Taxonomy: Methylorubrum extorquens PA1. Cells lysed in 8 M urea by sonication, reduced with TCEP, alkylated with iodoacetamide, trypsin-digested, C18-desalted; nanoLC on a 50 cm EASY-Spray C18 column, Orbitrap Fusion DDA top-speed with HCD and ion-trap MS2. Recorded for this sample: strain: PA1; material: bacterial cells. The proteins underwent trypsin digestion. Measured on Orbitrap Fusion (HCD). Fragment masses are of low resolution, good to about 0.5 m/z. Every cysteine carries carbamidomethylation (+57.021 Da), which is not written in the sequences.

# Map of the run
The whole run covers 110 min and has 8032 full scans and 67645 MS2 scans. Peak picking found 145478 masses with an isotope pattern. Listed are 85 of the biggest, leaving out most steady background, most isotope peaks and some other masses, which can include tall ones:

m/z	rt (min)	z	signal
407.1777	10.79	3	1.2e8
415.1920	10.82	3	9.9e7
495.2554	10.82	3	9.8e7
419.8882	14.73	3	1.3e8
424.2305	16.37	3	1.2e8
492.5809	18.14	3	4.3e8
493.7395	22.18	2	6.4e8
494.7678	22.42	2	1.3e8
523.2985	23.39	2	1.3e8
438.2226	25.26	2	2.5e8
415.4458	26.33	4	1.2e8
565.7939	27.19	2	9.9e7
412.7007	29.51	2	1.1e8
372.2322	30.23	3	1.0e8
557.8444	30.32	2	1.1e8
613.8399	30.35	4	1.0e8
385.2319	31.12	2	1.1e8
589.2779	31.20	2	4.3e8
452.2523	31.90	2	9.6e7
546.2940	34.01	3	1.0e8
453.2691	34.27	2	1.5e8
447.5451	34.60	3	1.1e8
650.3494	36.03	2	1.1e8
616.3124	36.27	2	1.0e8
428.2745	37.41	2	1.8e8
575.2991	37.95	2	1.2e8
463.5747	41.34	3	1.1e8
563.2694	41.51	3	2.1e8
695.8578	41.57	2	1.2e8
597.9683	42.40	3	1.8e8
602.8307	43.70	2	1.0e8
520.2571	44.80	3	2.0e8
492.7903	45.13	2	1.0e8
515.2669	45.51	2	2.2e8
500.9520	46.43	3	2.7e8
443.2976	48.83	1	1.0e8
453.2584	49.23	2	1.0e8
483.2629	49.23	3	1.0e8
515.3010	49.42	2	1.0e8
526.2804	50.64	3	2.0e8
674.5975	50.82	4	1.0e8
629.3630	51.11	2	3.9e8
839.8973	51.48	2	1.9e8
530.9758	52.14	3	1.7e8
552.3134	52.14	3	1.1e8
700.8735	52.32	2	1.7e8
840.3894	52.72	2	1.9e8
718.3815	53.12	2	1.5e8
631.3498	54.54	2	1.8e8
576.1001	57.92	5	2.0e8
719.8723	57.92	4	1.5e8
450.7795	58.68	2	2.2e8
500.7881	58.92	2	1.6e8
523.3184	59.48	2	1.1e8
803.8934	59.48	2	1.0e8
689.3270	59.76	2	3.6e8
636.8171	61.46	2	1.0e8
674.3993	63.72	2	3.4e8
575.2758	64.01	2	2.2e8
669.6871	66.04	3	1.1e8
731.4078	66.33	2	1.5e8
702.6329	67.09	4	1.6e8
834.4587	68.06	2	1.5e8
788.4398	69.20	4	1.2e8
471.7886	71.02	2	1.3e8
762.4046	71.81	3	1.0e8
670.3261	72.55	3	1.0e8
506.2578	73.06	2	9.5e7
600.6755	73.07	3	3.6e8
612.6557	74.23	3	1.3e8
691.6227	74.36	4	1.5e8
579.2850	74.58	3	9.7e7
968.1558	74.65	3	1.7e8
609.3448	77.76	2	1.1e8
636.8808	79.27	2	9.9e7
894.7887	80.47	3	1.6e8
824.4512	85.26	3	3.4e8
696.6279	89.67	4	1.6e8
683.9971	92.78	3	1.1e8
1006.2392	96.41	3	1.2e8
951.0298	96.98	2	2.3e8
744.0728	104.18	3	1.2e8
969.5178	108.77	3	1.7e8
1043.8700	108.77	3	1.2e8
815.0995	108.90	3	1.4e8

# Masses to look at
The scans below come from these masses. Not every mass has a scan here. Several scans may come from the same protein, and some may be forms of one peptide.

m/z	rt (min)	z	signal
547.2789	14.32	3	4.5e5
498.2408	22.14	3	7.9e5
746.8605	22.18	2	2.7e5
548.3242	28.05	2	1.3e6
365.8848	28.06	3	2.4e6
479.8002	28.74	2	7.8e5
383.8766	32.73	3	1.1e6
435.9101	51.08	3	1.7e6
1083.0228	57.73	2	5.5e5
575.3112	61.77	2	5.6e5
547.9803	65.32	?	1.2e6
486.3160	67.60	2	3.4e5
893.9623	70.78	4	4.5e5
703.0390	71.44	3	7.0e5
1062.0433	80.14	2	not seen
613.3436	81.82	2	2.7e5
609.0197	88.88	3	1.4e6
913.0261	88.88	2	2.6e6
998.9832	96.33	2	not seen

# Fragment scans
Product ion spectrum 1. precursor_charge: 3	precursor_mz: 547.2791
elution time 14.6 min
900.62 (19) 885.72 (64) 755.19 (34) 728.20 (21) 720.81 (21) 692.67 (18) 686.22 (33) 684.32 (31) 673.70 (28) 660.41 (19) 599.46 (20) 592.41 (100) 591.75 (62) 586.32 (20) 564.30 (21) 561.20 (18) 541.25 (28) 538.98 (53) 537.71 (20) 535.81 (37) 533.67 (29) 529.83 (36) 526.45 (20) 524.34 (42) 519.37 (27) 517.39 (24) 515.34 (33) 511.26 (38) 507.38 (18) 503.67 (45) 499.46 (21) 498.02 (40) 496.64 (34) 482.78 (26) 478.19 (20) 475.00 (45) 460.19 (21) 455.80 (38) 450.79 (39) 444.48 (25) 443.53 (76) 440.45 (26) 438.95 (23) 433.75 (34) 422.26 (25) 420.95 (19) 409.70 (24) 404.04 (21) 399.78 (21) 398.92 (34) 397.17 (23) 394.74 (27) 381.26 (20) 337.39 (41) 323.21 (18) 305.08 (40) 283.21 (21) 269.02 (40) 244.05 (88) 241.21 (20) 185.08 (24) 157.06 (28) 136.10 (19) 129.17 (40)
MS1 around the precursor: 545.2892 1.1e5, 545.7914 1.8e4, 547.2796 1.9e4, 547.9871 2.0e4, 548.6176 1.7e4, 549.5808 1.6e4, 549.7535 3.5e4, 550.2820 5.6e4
Fragment annotation: {"499.46": "y4", "586.32": "y5", "394.74": "y7^2", "443.53": "y8^2", "507.38": "y9^2", "438.95": "y12^3", "686.22": "y13^2", "503.67": "y14^3", "269.02": "b2", "684.32": "b13^2", "157.06": "y1-H2O", "755.19": "b7 or y14^2", "541.25": "prec-H2O^3"}
Proposed peptides: {"MHGTLSQPDSSKPVR": "98%"}

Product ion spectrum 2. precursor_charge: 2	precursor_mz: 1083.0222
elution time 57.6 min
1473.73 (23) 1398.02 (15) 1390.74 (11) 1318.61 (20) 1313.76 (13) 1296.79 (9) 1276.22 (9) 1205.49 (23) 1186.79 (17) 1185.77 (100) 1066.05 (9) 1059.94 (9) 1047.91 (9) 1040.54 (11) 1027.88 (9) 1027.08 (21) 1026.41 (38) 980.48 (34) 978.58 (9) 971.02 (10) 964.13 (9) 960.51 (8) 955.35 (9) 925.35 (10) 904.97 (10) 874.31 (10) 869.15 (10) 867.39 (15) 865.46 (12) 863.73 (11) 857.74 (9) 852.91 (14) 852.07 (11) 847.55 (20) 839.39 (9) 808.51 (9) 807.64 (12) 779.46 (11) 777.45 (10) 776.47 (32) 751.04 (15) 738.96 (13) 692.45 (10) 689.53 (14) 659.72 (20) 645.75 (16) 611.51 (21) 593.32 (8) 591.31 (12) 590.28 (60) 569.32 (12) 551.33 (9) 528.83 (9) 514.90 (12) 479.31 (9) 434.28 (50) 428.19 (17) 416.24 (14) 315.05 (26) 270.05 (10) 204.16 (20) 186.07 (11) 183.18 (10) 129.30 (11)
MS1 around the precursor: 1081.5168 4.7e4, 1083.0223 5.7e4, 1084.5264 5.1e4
Fragment annotation: {"204.16": "y2", "434.28": "y4", "590.28": "y6", "689.53": "y7", "776.47": "y8", "847.55": "y9", "960.51": "y10", "1185.77": "y12", "593.32": "y12^2", "1313.76": "y13", "1473.73": "y14", "1026.41": "y19^2", "428.19": "b4", "692.45": "b6", "980.48": "b8", "1205.49": "b10", "1318.61": "b11", "186.07": "y2-H2O", "416.24": "y4-H2O", "183.18": "a2", "591.31": "y6 M+1", "777.45": "y8 M+1", "1186.79": "y12 M+1"}
Proposed peptides: {"IPGCTYCQPQIASVGVTEGK": "99%"}

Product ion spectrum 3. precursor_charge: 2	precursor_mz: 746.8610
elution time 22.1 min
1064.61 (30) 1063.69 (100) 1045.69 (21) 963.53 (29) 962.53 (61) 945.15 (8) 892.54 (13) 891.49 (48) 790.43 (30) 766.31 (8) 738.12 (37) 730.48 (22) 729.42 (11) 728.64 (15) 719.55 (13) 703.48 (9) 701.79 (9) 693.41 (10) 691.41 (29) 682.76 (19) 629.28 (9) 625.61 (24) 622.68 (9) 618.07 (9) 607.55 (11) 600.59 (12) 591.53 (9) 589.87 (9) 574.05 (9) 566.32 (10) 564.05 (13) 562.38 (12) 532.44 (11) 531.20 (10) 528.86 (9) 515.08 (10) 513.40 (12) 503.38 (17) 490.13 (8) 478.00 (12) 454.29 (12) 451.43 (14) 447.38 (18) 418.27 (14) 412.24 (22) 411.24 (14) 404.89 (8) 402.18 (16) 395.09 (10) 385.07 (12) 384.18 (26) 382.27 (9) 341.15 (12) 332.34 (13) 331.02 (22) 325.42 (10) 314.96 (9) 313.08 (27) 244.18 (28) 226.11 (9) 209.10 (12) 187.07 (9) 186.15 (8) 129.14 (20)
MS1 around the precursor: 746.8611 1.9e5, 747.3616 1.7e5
Fragment annotation: {"332.34": "y3", "447.38": "y4", "562.38": "y5", "691.41": "y6", "790.43": "y7", "891.49": "y8", "962.53": "y9", "1063.69": "y10", "532.44": "y10^2", "625.61": "y12^2", "129.14": "b2", "244.18": "b3", "531.20": "b6", "703.48": "b8", "186.15": "y2-H2O", "226.11": "b3-H2O", "412.24": "b5-H2O", "402.18": "a5", "503.38": "a6", "738.12": "prec-H2O^2", "892.54": "y8 M+1", "963.53": "y9 M+1", "1064.61": "y10 M+1"}
Proposed peptides: {"GADSVTATVEDDKGK": "99%"}

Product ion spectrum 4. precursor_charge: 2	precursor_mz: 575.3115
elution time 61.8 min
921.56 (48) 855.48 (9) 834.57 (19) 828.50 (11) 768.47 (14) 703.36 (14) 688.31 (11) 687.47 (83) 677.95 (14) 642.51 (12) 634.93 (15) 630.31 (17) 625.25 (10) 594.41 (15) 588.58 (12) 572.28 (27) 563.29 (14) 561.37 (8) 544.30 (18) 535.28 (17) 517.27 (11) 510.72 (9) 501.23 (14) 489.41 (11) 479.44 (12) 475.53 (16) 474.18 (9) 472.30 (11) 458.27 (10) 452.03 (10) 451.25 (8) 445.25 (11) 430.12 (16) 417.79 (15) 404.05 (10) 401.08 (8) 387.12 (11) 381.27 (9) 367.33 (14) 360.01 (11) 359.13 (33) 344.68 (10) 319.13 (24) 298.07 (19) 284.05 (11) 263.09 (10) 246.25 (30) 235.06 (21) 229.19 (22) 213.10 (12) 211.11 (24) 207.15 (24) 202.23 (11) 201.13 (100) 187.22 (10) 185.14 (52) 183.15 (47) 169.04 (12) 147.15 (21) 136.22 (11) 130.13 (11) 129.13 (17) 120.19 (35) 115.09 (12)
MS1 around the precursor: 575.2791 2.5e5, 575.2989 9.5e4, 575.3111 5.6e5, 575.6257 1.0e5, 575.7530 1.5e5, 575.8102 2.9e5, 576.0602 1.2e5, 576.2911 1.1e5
Fragment annotation: {"147.15": "y1", "246.25": "y2", "359.13": "y3", "572.28": "y6", "687.47": "y7", "834.57": "y8", "417.79": "y8^2", "921.56": "y9", "229.19": "b2", "129.13": "y1-H2O", "211.11": "b2-H2O", "445.25": "b4-H2O", "201.13": "a2", "120.19": "imm F", "360.01": "y3 M+1", "688.31": "y7 M+1"}
Proposed peptides: {"EVSFDAAAIVK": "99%"}

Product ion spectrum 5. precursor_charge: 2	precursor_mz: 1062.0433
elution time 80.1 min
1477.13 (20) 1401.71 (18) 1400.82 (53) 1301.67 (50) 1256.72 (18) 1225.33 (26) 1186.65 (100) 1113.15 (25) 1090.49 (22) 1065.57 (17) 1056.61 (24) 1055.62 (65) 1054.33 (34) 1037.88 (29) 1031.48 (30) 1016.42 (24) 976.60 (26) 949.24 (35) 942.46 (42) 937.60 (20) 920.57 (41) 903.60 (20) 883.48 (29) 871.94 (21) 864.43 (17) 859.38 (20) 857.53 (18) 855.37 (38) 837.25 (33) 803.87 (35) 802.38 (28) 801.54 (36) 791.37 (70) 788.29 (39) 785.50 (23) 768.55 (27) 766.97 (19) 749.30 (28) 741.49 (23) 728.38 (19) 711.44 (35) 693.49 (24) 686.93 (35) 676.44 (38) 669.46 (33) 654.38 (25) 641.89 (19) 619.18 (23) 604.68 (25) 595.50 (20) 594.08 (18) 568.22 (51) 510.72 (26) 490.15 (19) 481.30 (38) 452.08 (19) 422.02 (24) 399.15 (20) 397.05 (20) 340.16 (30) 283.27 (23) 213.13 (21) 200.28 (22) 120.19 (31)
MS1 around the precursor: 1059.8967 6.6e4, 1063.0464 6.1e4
Fragment annotation: {"676.44": "y5", "791.37": "y6", "1186.65": "y10", "594.08": "y10^2", "1301.67": "y11", "1400.82": "y12", "871.94": "y16^2", "920.57": "y17^2", "949.24": "y18^2", "937.60": "b10", "1401.71": "y12 M+1"}
Proposed peptides: {"ILGPGGVEVDPNAIDWNTQK": "99%"}

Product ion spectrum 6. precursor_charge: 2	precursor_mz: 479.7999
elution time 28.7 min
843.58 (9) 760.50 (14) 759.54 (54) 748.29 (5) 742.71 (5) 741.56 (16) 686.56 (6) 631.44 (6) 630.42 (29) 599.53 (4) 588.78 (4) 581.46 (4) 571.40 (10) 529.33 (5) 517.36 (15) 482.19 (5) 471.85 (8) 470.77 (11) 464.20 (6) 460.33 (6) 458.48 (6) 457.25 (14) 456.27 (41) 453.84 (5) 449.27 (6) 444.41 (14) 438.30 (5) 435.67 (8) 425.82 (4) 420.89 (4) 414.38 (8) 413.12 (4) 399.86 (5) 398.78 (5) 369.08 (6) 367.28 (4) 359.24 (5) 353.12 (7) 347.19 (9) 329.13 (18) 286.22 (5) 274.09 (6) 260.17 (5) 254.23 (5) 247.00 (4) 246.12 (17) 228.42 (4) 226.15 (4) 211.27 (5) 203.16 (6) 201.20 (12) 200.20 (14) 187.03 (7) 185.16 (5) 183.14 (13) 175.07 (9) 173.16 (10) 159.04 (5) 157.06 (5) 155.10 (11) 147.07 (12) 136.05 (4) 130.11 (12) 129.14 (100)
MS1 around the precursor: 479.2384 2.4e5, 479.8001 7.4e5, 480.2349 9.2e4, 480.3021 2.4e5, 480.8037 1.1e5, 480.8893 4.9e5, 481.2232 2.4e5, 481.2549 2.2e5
Fragment annotation: {"147.07": "y1", "260.17": "y2", "347.19": "y3", "460.33": "y4", "517.36": "y5", "630.42": "y6", "759.54": "y7", "444.41": "y8^2", "200.20": "b2", "329.13": "b3", "129.14": "y1-H2O", "183.14": "b2-NH3", "482.19": "b5-NH3", "470.77": "prec-H2O^2", "631.44": "y6 M+1", "760.50": "y7 M+1"}
Proposed peptides: {"AKELGLSIK": "99%"}

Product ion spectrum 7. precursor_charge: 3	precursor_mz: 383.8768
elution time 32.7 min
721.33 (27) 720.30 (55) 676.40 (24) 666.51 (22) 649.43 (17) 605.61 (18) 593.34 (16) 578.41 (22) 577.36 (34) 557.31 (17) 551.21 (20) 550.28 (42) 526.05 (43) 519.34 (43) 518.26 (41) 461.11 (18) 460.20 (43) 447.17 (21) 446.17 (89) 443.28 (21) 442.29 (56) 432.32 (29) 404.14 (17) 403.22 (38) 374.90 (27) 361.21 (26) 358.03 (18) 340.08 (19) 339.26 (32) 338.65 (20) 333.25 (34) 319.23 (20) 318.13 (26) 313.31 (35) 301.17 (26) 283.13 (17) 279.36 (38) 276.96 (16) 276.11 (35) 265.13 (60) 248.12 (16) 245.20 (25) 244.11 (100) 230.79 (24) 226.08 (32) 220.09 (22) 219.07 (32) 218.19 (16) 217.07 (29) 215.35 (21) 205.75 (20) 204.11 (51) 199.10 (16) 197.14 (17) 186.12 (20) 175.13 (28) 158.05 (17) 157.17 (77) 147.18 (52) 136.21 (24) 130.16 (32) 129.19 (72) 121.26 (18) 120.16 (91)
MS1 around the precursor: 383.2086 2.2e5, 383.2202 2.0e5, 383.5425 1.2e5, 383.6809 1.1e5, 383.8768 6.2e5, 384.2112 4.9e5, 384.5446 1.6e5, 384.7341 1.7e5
Fragment annotation: {"147.18": "y1", "204.11": "y2", "318.13": "y3", "446.17": "y5", "593.34": "y6", "526.05": "y10^2", "313.31": "b3", "460.20": "b4", "230.79": "b4^2", "557.31": "b5", "279.36": "b5^2", "186.12": "y2-H2O", "301.17": "y3-NH3", "129.19": "a2 or y1-H2O", "157.17": "b2 or b3^2", "120.16": "imm F", "447.17": "y5 M+1", "461.11": "b4 M+1"}
Proposed peptides: {"VGRFPFAGNGK": "99%"}

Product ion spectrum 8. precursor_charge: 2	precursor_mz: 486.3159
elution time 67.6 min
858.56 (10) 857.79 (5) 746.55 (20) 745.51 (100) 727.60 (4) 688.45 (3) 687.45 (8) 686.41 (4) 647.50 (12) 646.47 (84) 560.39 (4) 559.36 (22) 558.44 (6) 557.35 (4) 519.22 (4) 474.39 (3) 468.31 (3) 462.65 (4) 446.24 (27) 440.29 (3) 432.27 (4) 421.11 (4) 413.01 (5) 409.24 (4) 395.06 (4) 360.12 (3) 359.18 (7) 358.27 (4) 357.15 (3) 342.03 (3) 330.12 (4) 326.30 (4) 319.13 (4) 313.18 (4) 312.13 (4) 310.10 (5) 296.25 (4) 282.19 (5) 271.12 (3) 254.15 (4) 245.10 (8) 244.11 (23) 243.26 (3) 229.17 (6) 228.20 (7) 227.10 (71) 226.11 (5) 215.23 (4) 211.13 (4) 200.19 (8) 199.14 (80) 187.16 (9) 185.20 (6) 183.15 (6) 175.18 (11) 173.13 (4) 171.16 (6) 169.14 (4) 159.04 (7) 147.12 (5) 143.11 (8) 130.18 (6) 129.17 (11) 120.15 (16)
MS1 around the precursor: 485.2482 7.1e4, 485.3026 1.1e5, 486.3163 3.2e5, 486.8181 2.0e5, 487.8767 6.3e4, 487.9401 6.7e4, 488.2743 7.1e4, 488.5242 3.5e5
Fragment annotation: {"175.18": "y1", "359.18": "y3", "446.24": "y4", "559.36": "y5", "646.47": "y6", "745.51": "y7", "858.56": "y8", "227.10": "b2", "326.30": "b3", "199.14": "a2", "560.39": "y5 M+1", "647.50": "y6 M+1", "746.55": "y7 M+1"}
Proposed peptides: {"LLVSLSALR": "99%"}

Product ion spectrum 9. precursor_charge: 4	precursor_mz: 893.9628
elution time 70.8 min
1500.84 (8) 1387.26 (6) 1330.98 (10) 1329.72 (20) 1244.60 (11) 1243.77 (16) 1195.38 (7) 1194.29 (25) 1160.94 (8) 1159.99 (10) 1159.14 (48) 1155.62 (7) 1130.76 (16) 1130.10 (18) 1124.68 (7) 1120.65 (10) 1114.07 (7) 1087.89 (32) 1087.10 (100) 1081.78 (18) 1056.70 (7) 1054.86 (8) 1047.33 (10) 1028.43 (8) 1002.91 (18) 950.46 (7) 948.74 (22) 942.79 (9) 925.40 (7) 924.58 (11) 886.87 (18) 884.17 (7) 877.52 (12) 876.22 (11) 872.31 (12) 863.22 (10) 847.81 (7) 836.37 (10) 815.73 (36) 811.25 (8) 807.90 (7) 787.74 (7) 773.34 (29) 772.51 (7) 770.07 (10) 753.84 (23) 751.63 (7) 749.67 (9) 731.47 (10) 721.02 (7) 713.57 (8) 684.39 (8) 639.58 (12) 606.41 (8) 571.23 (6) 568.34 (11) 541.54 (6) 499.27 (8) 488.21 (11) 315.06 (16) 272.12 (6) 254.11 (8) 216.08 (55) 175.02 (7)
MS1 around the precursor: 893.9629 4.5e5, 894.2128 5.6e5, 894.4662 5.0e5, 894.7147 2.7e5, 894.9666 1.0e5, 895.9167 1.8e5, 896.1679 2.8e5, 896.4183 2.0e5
Fragment annotation: {"1081.78": "y19^2", "1130.10": "y20^2", "753.84": "y20^3", "1194.29": "y22^2", "1243.77": "y23^2", "1329.72": "y25^2", "886.87": "y25^3", "924.58": "y26^3", "1002.91": "y28^3", "1054.86": "y30^3", "1087.10": "y31^3", "216.08": "b2", "315.06": "b3", "568.34": "b6", "731.47": "b7", "571.23": "y5-H2O"}
Proposed peptides: {"TNVPGVYAIGDVAGPPMLAHKAEHEGVLCVETIK": "45%", "TNVPGVYAIGDVAGPPMLAHKAEHEGVICVETIK": "45%"}

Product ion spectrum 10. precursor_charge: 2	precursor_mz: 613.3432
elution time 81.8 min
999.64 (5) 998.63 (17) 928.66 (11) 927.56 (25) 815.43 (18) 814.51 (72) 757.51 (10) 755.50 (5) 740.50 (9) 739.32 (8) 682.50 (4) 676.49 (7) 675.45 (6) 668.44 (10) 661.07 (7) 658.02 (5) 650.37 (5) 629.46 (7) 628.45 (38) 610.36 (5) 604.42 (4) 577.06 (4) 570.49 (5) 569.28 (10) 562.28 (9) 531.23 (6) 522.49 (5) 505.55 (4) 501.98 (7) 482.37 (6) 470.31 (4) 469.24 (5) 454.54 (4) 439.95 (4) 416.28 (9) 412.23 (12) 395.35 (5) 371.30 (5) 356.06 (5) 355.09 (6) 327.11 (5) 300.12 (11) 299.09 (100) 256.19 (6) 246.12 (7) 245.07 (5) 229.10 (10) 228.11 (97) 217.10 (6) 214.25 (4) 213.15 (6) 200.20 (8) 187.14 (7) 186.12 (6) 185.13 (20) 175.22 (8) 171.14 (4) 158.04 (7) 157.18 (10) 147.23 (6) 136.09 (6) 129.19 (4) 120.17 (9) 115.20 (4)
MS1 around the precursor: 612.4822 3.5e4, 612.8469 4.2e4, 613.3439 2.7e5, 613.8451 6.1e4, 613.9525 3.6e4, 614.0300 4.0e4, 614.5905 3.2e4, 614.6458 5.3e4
Fragment annotation: {"147.23": "y1", "246.12": "y2", "416.28": "y4", "531.23": "y5", "628.45": "y6", "757.51": "y7", "814.51": "y8", "927.56": "y9", "998.63": "y10", "115.20": "b1", "228.11": "b2", "299.09": "b3", "412.23": "b4", "469.24": "b5", "129.19": "y1-H2O", "610.36": "y6-H2O", "739.32": "y7-H2O", "740.50": "y7-NH3", "200.20": "a2", "629.46": "y6 M+1", "815.43": "y8 M+1", "928.66": "y9 M+1", "999.64": "y10 M+1"}
Proposed peptides: {"(+43.01)-AIALGEPDGLVK": "90%"}

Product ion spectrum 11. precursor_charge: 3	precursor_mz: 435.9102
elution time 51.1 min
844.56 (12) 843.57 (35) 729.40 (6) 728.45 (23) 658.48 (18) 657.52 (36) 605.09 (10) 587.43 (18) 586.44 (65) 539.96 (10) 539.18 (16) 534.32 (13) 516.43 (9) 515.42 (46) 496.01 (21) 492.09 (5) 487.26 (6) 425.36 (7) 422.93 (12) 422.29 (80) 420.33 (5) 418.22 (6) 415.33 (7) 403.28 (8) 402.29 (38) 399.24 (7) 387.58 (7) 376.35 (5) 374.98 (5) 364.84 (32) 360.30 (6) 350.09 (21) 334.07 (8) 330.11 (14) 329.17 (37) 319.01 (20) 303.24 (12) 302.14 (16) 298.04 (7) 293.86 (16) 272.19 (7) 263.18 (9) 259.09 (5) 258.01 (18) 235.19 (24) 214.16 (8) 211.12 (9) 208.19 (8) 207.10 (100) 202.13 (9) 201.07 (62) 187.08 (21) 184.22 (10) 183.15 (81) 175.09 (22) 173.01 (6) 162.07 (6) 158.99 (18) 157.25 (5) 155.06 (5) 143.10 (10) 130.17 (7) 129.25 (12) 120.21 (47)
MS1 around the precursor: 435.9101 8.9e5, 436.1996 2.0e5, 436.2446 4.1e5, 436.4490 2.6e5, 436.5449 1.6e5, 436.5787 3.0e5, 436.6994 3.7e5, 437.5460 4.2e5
Against scan 4, the neutral mass is about 156.10 Da heavier. Moved by the same mass: that scan's y1 to 303.24 (y2 here), y2 to 402.29 (y3 here), y3 to 515.42 (y4 here), y6 to 728.45 (y7 here), y7 to 843.57 (y8 here).
Fragment annotation: {"175.09": "y1", "303.24": "y2", "402.29": "y3", "515.42": "y4", "586.44": "y5", "293.86": "y5^2", "657.52": "y6", "329.17": "y6^2", "728.45": "y7", "364.84": "y7^2", "843.57": "y8", "422.29": "y8^2", "496.01": "y9^2", "211.12": "b2-H2O", "201.07": "a2", "120.21": "imm F", "403.28": "y3 M+1", "516.43": "y4 M+1", "587.43": "y5 M+1", "658.48": "y6 M+1", "729.40": "y7 M+1", "844.56": "y8 M+1"}
Proposed peptides: {"EVSFDAAAIVKR": "99%"}

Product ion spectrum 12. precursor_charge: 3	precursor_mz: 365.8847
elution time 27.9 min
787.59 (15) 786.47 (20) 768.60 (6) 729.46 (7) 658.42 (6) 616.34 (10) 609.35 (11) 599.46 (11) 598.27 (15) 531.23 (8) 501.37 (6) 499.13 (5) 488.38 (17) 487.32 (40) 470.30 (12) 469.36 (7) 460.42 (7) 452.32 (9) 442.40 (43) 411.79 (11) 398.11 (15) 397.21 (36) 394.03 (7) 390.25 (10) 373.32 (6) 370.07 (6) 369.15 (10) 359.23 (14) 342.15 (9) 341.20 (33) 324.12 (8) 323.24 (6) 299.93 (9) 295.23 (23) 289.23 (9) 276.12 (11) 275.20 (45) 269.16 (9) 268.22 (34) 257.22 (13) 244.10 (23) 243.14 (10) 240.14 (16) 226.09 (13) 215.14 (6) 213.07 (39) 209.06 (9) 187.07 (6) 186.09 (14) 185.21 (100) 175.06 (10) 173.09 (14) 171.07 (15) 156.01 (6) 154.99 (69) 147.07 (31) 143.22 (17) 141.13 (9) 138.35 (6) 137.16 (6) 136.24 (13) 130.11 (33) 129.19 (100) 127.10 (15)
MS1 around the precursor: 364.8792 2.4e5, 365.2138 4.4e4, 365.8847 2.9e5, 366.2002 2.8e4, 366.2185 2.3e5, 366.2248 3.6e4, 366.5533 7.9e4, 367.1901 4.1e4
Fragment annotation: {"147.07": "y1", "275.20": "y2", "390.25": "y3", "487.32": "y4", "616.34": "y5", "729.46": "y6", "786.47": "y7", "442.40": "y8^2", "213.07": "b2", "609.35": "b6", "129.19": "y1-H2O", "257.22": "y2-H2O", "469.36": "y4-H2O", "470.30": "y4-NH3", "185.21": "a2", "244.10": "y4^2 or y6^3", "488.38": "y4 M+1"}
Proposed peptides: {"VLPGIEPDKK": "99%"}

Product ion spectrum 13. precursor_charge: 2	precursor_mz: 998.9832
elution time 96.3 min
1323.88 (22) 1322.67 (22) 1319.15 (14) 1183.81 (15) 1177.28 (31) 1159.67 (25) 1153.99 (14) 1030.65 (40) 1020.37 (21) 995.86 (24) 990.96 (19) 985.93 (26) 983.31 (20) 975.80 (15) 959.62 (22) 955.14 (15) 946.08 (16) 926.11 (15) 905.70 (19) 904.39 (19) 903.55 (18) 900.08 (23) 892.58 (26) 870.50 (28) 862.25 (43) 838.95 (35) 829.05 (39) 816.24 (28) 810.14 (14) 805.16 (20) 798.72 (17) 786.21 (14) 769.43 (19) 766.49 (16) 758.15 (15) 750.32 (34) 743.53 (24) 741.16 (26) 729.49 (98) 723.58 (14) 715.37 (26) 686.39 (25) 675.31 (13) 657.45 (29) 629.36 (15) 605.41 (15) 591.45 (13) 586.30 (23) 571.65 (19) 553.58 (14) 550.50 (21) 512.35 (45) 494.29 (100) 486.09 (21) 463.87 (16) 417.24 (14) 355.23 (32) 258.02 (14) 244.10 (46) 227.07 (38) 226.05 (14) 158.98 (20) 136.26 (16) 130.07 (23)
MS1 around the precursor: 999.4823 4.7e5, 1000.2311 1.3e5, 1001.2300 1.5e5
Fragment annotation: {"244.10": "y2", "729.49": "y6", "959.62": "y8", "1030.65": "y9", "1159.67": "y10", "1322.67": "y11", "743.53": "y12^2", "512.35": "b4", "675.31": "b5", "494.29": "b4-H2O", "657.45": "b5-H2O", "136.26": "imm Y"}
Proposed peptides: {"(-17.03)-QIWTYYEAMVPEKMPK": "99%"}

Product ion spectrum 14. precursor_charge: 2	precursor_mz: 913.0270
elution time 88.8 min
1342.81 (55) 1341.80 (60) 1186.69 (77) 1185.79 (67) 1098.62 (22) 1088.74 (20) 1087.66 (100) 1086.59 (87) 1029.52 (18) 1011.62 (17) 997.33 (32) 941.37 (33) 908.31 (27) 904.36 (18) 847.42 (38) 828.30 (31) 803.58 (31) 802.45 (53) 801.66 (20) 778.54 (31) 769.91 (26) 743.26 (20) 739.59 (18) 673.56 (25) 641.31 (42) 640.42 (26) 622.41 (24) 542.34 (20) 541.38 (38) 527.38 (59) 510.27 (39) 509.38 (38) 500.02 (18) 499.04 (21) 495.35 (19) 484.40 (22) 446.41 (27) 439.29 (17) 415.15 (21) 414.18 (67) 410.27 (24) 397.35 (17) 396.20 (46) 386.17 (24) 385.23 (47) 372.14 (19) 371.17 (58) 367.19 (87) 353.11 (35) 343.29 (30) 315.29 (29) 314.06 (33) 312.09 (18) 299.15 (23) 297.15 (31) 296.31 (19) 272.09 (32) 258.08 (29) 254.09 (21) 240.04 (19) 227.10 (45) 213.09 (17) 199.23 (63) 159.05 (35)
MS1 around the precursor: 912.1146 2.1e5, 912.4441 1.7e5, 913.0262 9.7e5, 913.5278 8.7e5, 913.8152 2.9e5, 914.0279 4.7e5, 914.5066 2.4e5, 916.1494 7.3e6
Fragment annotation: {"446.41": "y4", "673.56": "y6", "802.45": "y7", "1029.52": "y9", "1086.59": "y10", "1185.79": "y11", "1341.80": "y13", "227.10": "b2", "385.23": "b4", "484.40": "b5", "541.38": "b6", "640.42": "b7", "739.59": "b8", "258.08": "y2-H2O", "1011.62": "y9-H2O", "296.31": "b3-H2O", "367.19": "b4-H2O", "622.41": "b7-H2O", "778.54": "b9-H2O", "199.23": "a2", "904.36": "prec-H2O^2", "803.58": "y7 M+1", "1342.81": "y13 M+1"}
Proposed peptides: {"LISAVGVVGNIENLGLEK": "99%"}

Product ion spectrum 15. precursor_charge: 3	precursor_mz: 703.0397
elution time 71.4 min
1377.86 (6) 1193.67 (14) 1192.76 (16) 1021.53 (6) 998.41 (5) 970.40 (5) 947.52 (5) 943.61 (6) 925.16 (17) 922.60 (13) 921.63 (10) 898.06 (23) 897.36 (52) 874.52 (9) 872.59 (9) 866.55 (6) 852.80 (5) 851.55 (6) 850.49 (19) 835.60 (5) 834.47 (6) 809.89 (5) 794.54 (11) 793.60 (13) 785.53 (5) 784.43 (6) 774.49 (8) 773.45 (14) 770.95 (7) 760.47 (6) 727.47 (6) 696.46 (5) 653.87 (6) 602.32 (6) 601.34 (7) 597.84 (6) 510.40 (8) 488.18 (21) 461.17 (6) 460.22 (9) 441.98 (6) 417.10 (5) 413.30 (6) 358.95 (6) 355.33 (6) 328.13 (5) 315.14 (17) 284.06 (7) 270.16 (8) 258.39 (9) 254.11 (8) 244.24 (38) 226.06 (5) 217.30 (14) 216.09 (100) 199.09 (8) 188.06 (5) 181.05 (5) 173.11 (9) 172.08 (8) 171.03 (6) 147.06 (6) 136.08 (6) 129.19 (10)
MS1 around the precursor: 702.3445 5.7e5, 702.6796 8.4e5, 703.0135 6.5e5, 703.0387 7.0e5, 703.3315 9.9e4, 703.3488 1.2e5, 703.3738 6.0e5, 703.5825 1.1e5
Fragment annotation: {"147.06": "y1", "284.06": "y2", "355.33": "y3", "696.46": "y6", "793.60": "y7", "850.49": "y8", "921.63": "y9", "1192.76": "y12", "897.36": "y18^2", "216.09": "b2", "315.14": "b3", "129.19": "y1-H2O", "199.09": "b2-NH3", "784.43": "b8-H2O", "188.06": "a2", "136.08": "imm Y", "851.55": "y8 M+1", "1193.67": "y12 M+1"}
Proposed peptides: {"TNVPGVYAIGDVAGPPMLAHK": "99%"}

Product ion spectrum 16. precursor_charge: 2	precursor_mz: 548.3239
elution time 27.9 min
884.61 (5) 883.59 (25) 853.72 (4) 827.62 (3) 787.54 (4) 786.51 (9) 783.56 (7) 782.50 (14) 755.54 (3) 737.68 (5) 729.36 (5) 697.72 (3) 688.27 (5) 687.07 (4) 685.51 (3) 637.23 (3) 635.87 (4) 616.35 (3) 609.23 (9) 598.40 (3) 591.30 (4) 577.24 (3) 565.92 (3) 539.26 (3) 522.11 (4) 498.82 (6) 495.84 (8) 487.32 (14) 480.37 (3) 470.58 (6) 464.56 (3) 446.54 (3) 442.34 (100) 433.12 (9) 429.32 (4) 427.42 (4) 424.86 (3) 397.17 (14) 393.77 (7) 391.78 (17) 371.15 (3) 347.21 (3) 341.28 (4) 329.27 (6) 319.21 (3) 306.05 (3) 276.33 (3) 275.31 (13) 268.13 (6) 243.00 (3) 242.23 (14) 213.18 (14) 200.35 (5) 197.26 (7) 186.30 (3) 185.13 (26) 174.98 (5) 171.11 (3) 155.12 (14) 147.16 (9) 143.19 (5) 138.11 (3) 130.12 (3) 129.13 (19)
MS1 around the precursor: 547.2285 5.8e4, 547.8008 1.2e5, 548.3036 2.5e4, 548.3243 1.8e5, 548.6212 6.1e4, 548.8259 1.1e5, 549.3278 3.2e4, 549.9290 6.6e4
Same neutral mass as scan 12, in a different charge state and at about the same time. The peaks in common include that scan's b2, y1, y2, y4, y5, y6, y7 and y8^2.
Fragment annotation: {"147.16": "y1", "275.31": "y2", "487.32": "y4", "616.35": "y5", "729.36": "y6", "786.51": "y7", "393.77": "y7^2", "883.59": "y8", "442.34": "y8^2", "213.18": "b2", "480.37": "b5", "129.13": "y1-H2O", "598.40": "y5-H2O", "591.30": "b6-H2O", "185.13": "a2", "787.54": "y7 M+1", "884.61": "y8 M+1"}
Proposed peptides: {"VLPGIEPDKK": "99%"}

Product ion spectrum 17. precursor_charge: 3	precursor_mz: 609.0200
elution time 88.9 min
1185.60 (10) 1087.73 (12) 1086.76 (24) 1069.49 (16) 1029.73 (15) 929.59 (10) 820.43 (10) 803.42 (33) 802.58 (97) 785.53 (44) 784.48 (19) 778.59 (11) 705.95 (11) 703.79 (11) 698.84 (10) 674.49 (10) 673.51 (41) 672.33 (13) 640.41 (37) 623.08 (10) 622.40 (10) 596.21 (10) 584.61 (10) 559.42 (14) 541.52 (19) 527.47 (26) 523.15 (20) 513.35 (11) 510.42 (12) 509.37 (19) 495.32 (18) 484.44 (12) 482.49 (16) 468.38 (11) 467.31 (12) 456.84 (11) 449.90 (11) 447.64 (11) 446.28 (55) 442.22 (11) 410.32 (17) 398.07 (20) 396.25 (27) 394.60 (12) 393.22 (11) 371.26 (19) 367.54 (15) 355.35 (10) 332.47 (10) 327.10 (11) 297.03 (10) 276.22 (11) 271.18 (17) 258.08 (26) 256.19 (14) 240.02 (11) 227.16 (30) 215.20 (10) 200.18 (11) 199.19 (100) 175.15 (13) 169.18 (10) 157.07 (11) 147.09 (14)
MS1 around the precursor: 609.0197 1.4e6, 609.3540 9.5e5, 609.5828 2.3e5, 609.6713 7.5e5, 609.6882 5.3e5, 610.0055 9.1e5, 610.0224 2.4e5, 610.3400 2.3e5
Same neutral mass as scan 14, at another charge and at about the same time. Recurring here: that scan's b6, b7, y4, y6, y7, y9, y10 and y11.
Fragment annotation: {"147.09": "y1", "276.22": "y2", "446.28": "y4", "559.42": "y5", "673.51": "y6", "802.58": "y7", "1029.73": "y9", "1086.76": "y10", "1185.60": "y11", "227.16": "b2", "484.44": "b5", "541.52": "b6", "640.41": "b7", "371.26": "y3-H2O", "784.48": "y7-H2O", "785.53": "y7-NH3", "199.19": "a2", "674.49": "y6 M+1", "803.42": "y7 M+1", "1087.73": "y10 M+1"}
Proposed peptides: {"LISAVGVVGNIENLGLEK": "99%"}

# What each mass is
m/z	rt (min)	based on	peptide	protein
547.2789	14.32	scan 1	MHGTLSQPDSSKPVR	ABC3 transporter permease C-terminal domain-containing protein (B7L2A1)
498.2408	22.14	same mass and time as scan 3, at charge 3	GADSVTATVEDDKGK	lpdA
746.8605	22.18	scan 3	GADSVTATVEDDKGK	lpdA
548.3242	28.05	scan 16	VLPGIEPDKK	lpdA
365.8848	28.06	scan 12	VLPGIEPDKK	lpdA
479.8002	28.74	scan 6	AKELGLSIK	lpdA
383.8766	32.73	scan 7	VGRFPFAGNGK	lpdA
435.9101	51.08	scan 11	EVSFDAAAIVKR	lpdA
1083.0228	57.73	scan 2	IPGCTYCQPQIASVGVTEGK	lpdA
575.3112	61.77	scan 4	EVSFDAAAIVK	lpdA
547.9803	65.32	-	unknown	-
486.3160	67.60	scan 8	LLVSLSALR	ABC3 transporter permease C-terminal domain-containing protein (B7L2A1)
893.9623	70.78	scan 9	TNVPGVYAIGDVAGPPMLAHKAEHEGVLCVETIK (I or L uncertain)	lpdA
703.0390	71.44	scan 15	TNVPGVYAIGDVAGPPMLAHK	lpdA
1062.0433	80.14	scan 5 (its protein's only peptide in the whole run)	ILGPGGVEVDPNAIDWNTQK	Putative L,D-transpeptidase catalytic domain (YkuD) (A0A2N9AI89) (rests on one peptide)
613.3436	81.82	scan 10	(+43.01)-AIALGEPDGLVK	lpdA
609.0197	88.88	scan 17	LISAVGVVGNIENLGLEK	lpdA
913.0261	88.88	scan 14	LISAVGVVGNIENLGLEK	lpdA
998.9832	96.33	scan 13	(-17.03)-QIWTYYEAMVPEKMPK	lpdA

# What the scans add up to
- Scans 1 and 8: 2 peptides of ABC3 transporter permease C-terminal domain-containing protein (Mchl_2544, B7L2A1, Methylorubrum extorquens). These scans cover residues 1-15 and 204-212 of its 860 residues.
- Scans 2, 3, 4, 6, 7, 9, 10, 11, 12, 13, 14, 15, 16 and 17: 12 peptides of Dihydrolipoyl dehydrogenase (lpdA, A0A1S1PD85, Methylorubrum extorquens). These scans cover residues 75-86, 163-188, 257-271, 280-297, 315-348 and 360-411 of its 479 residues.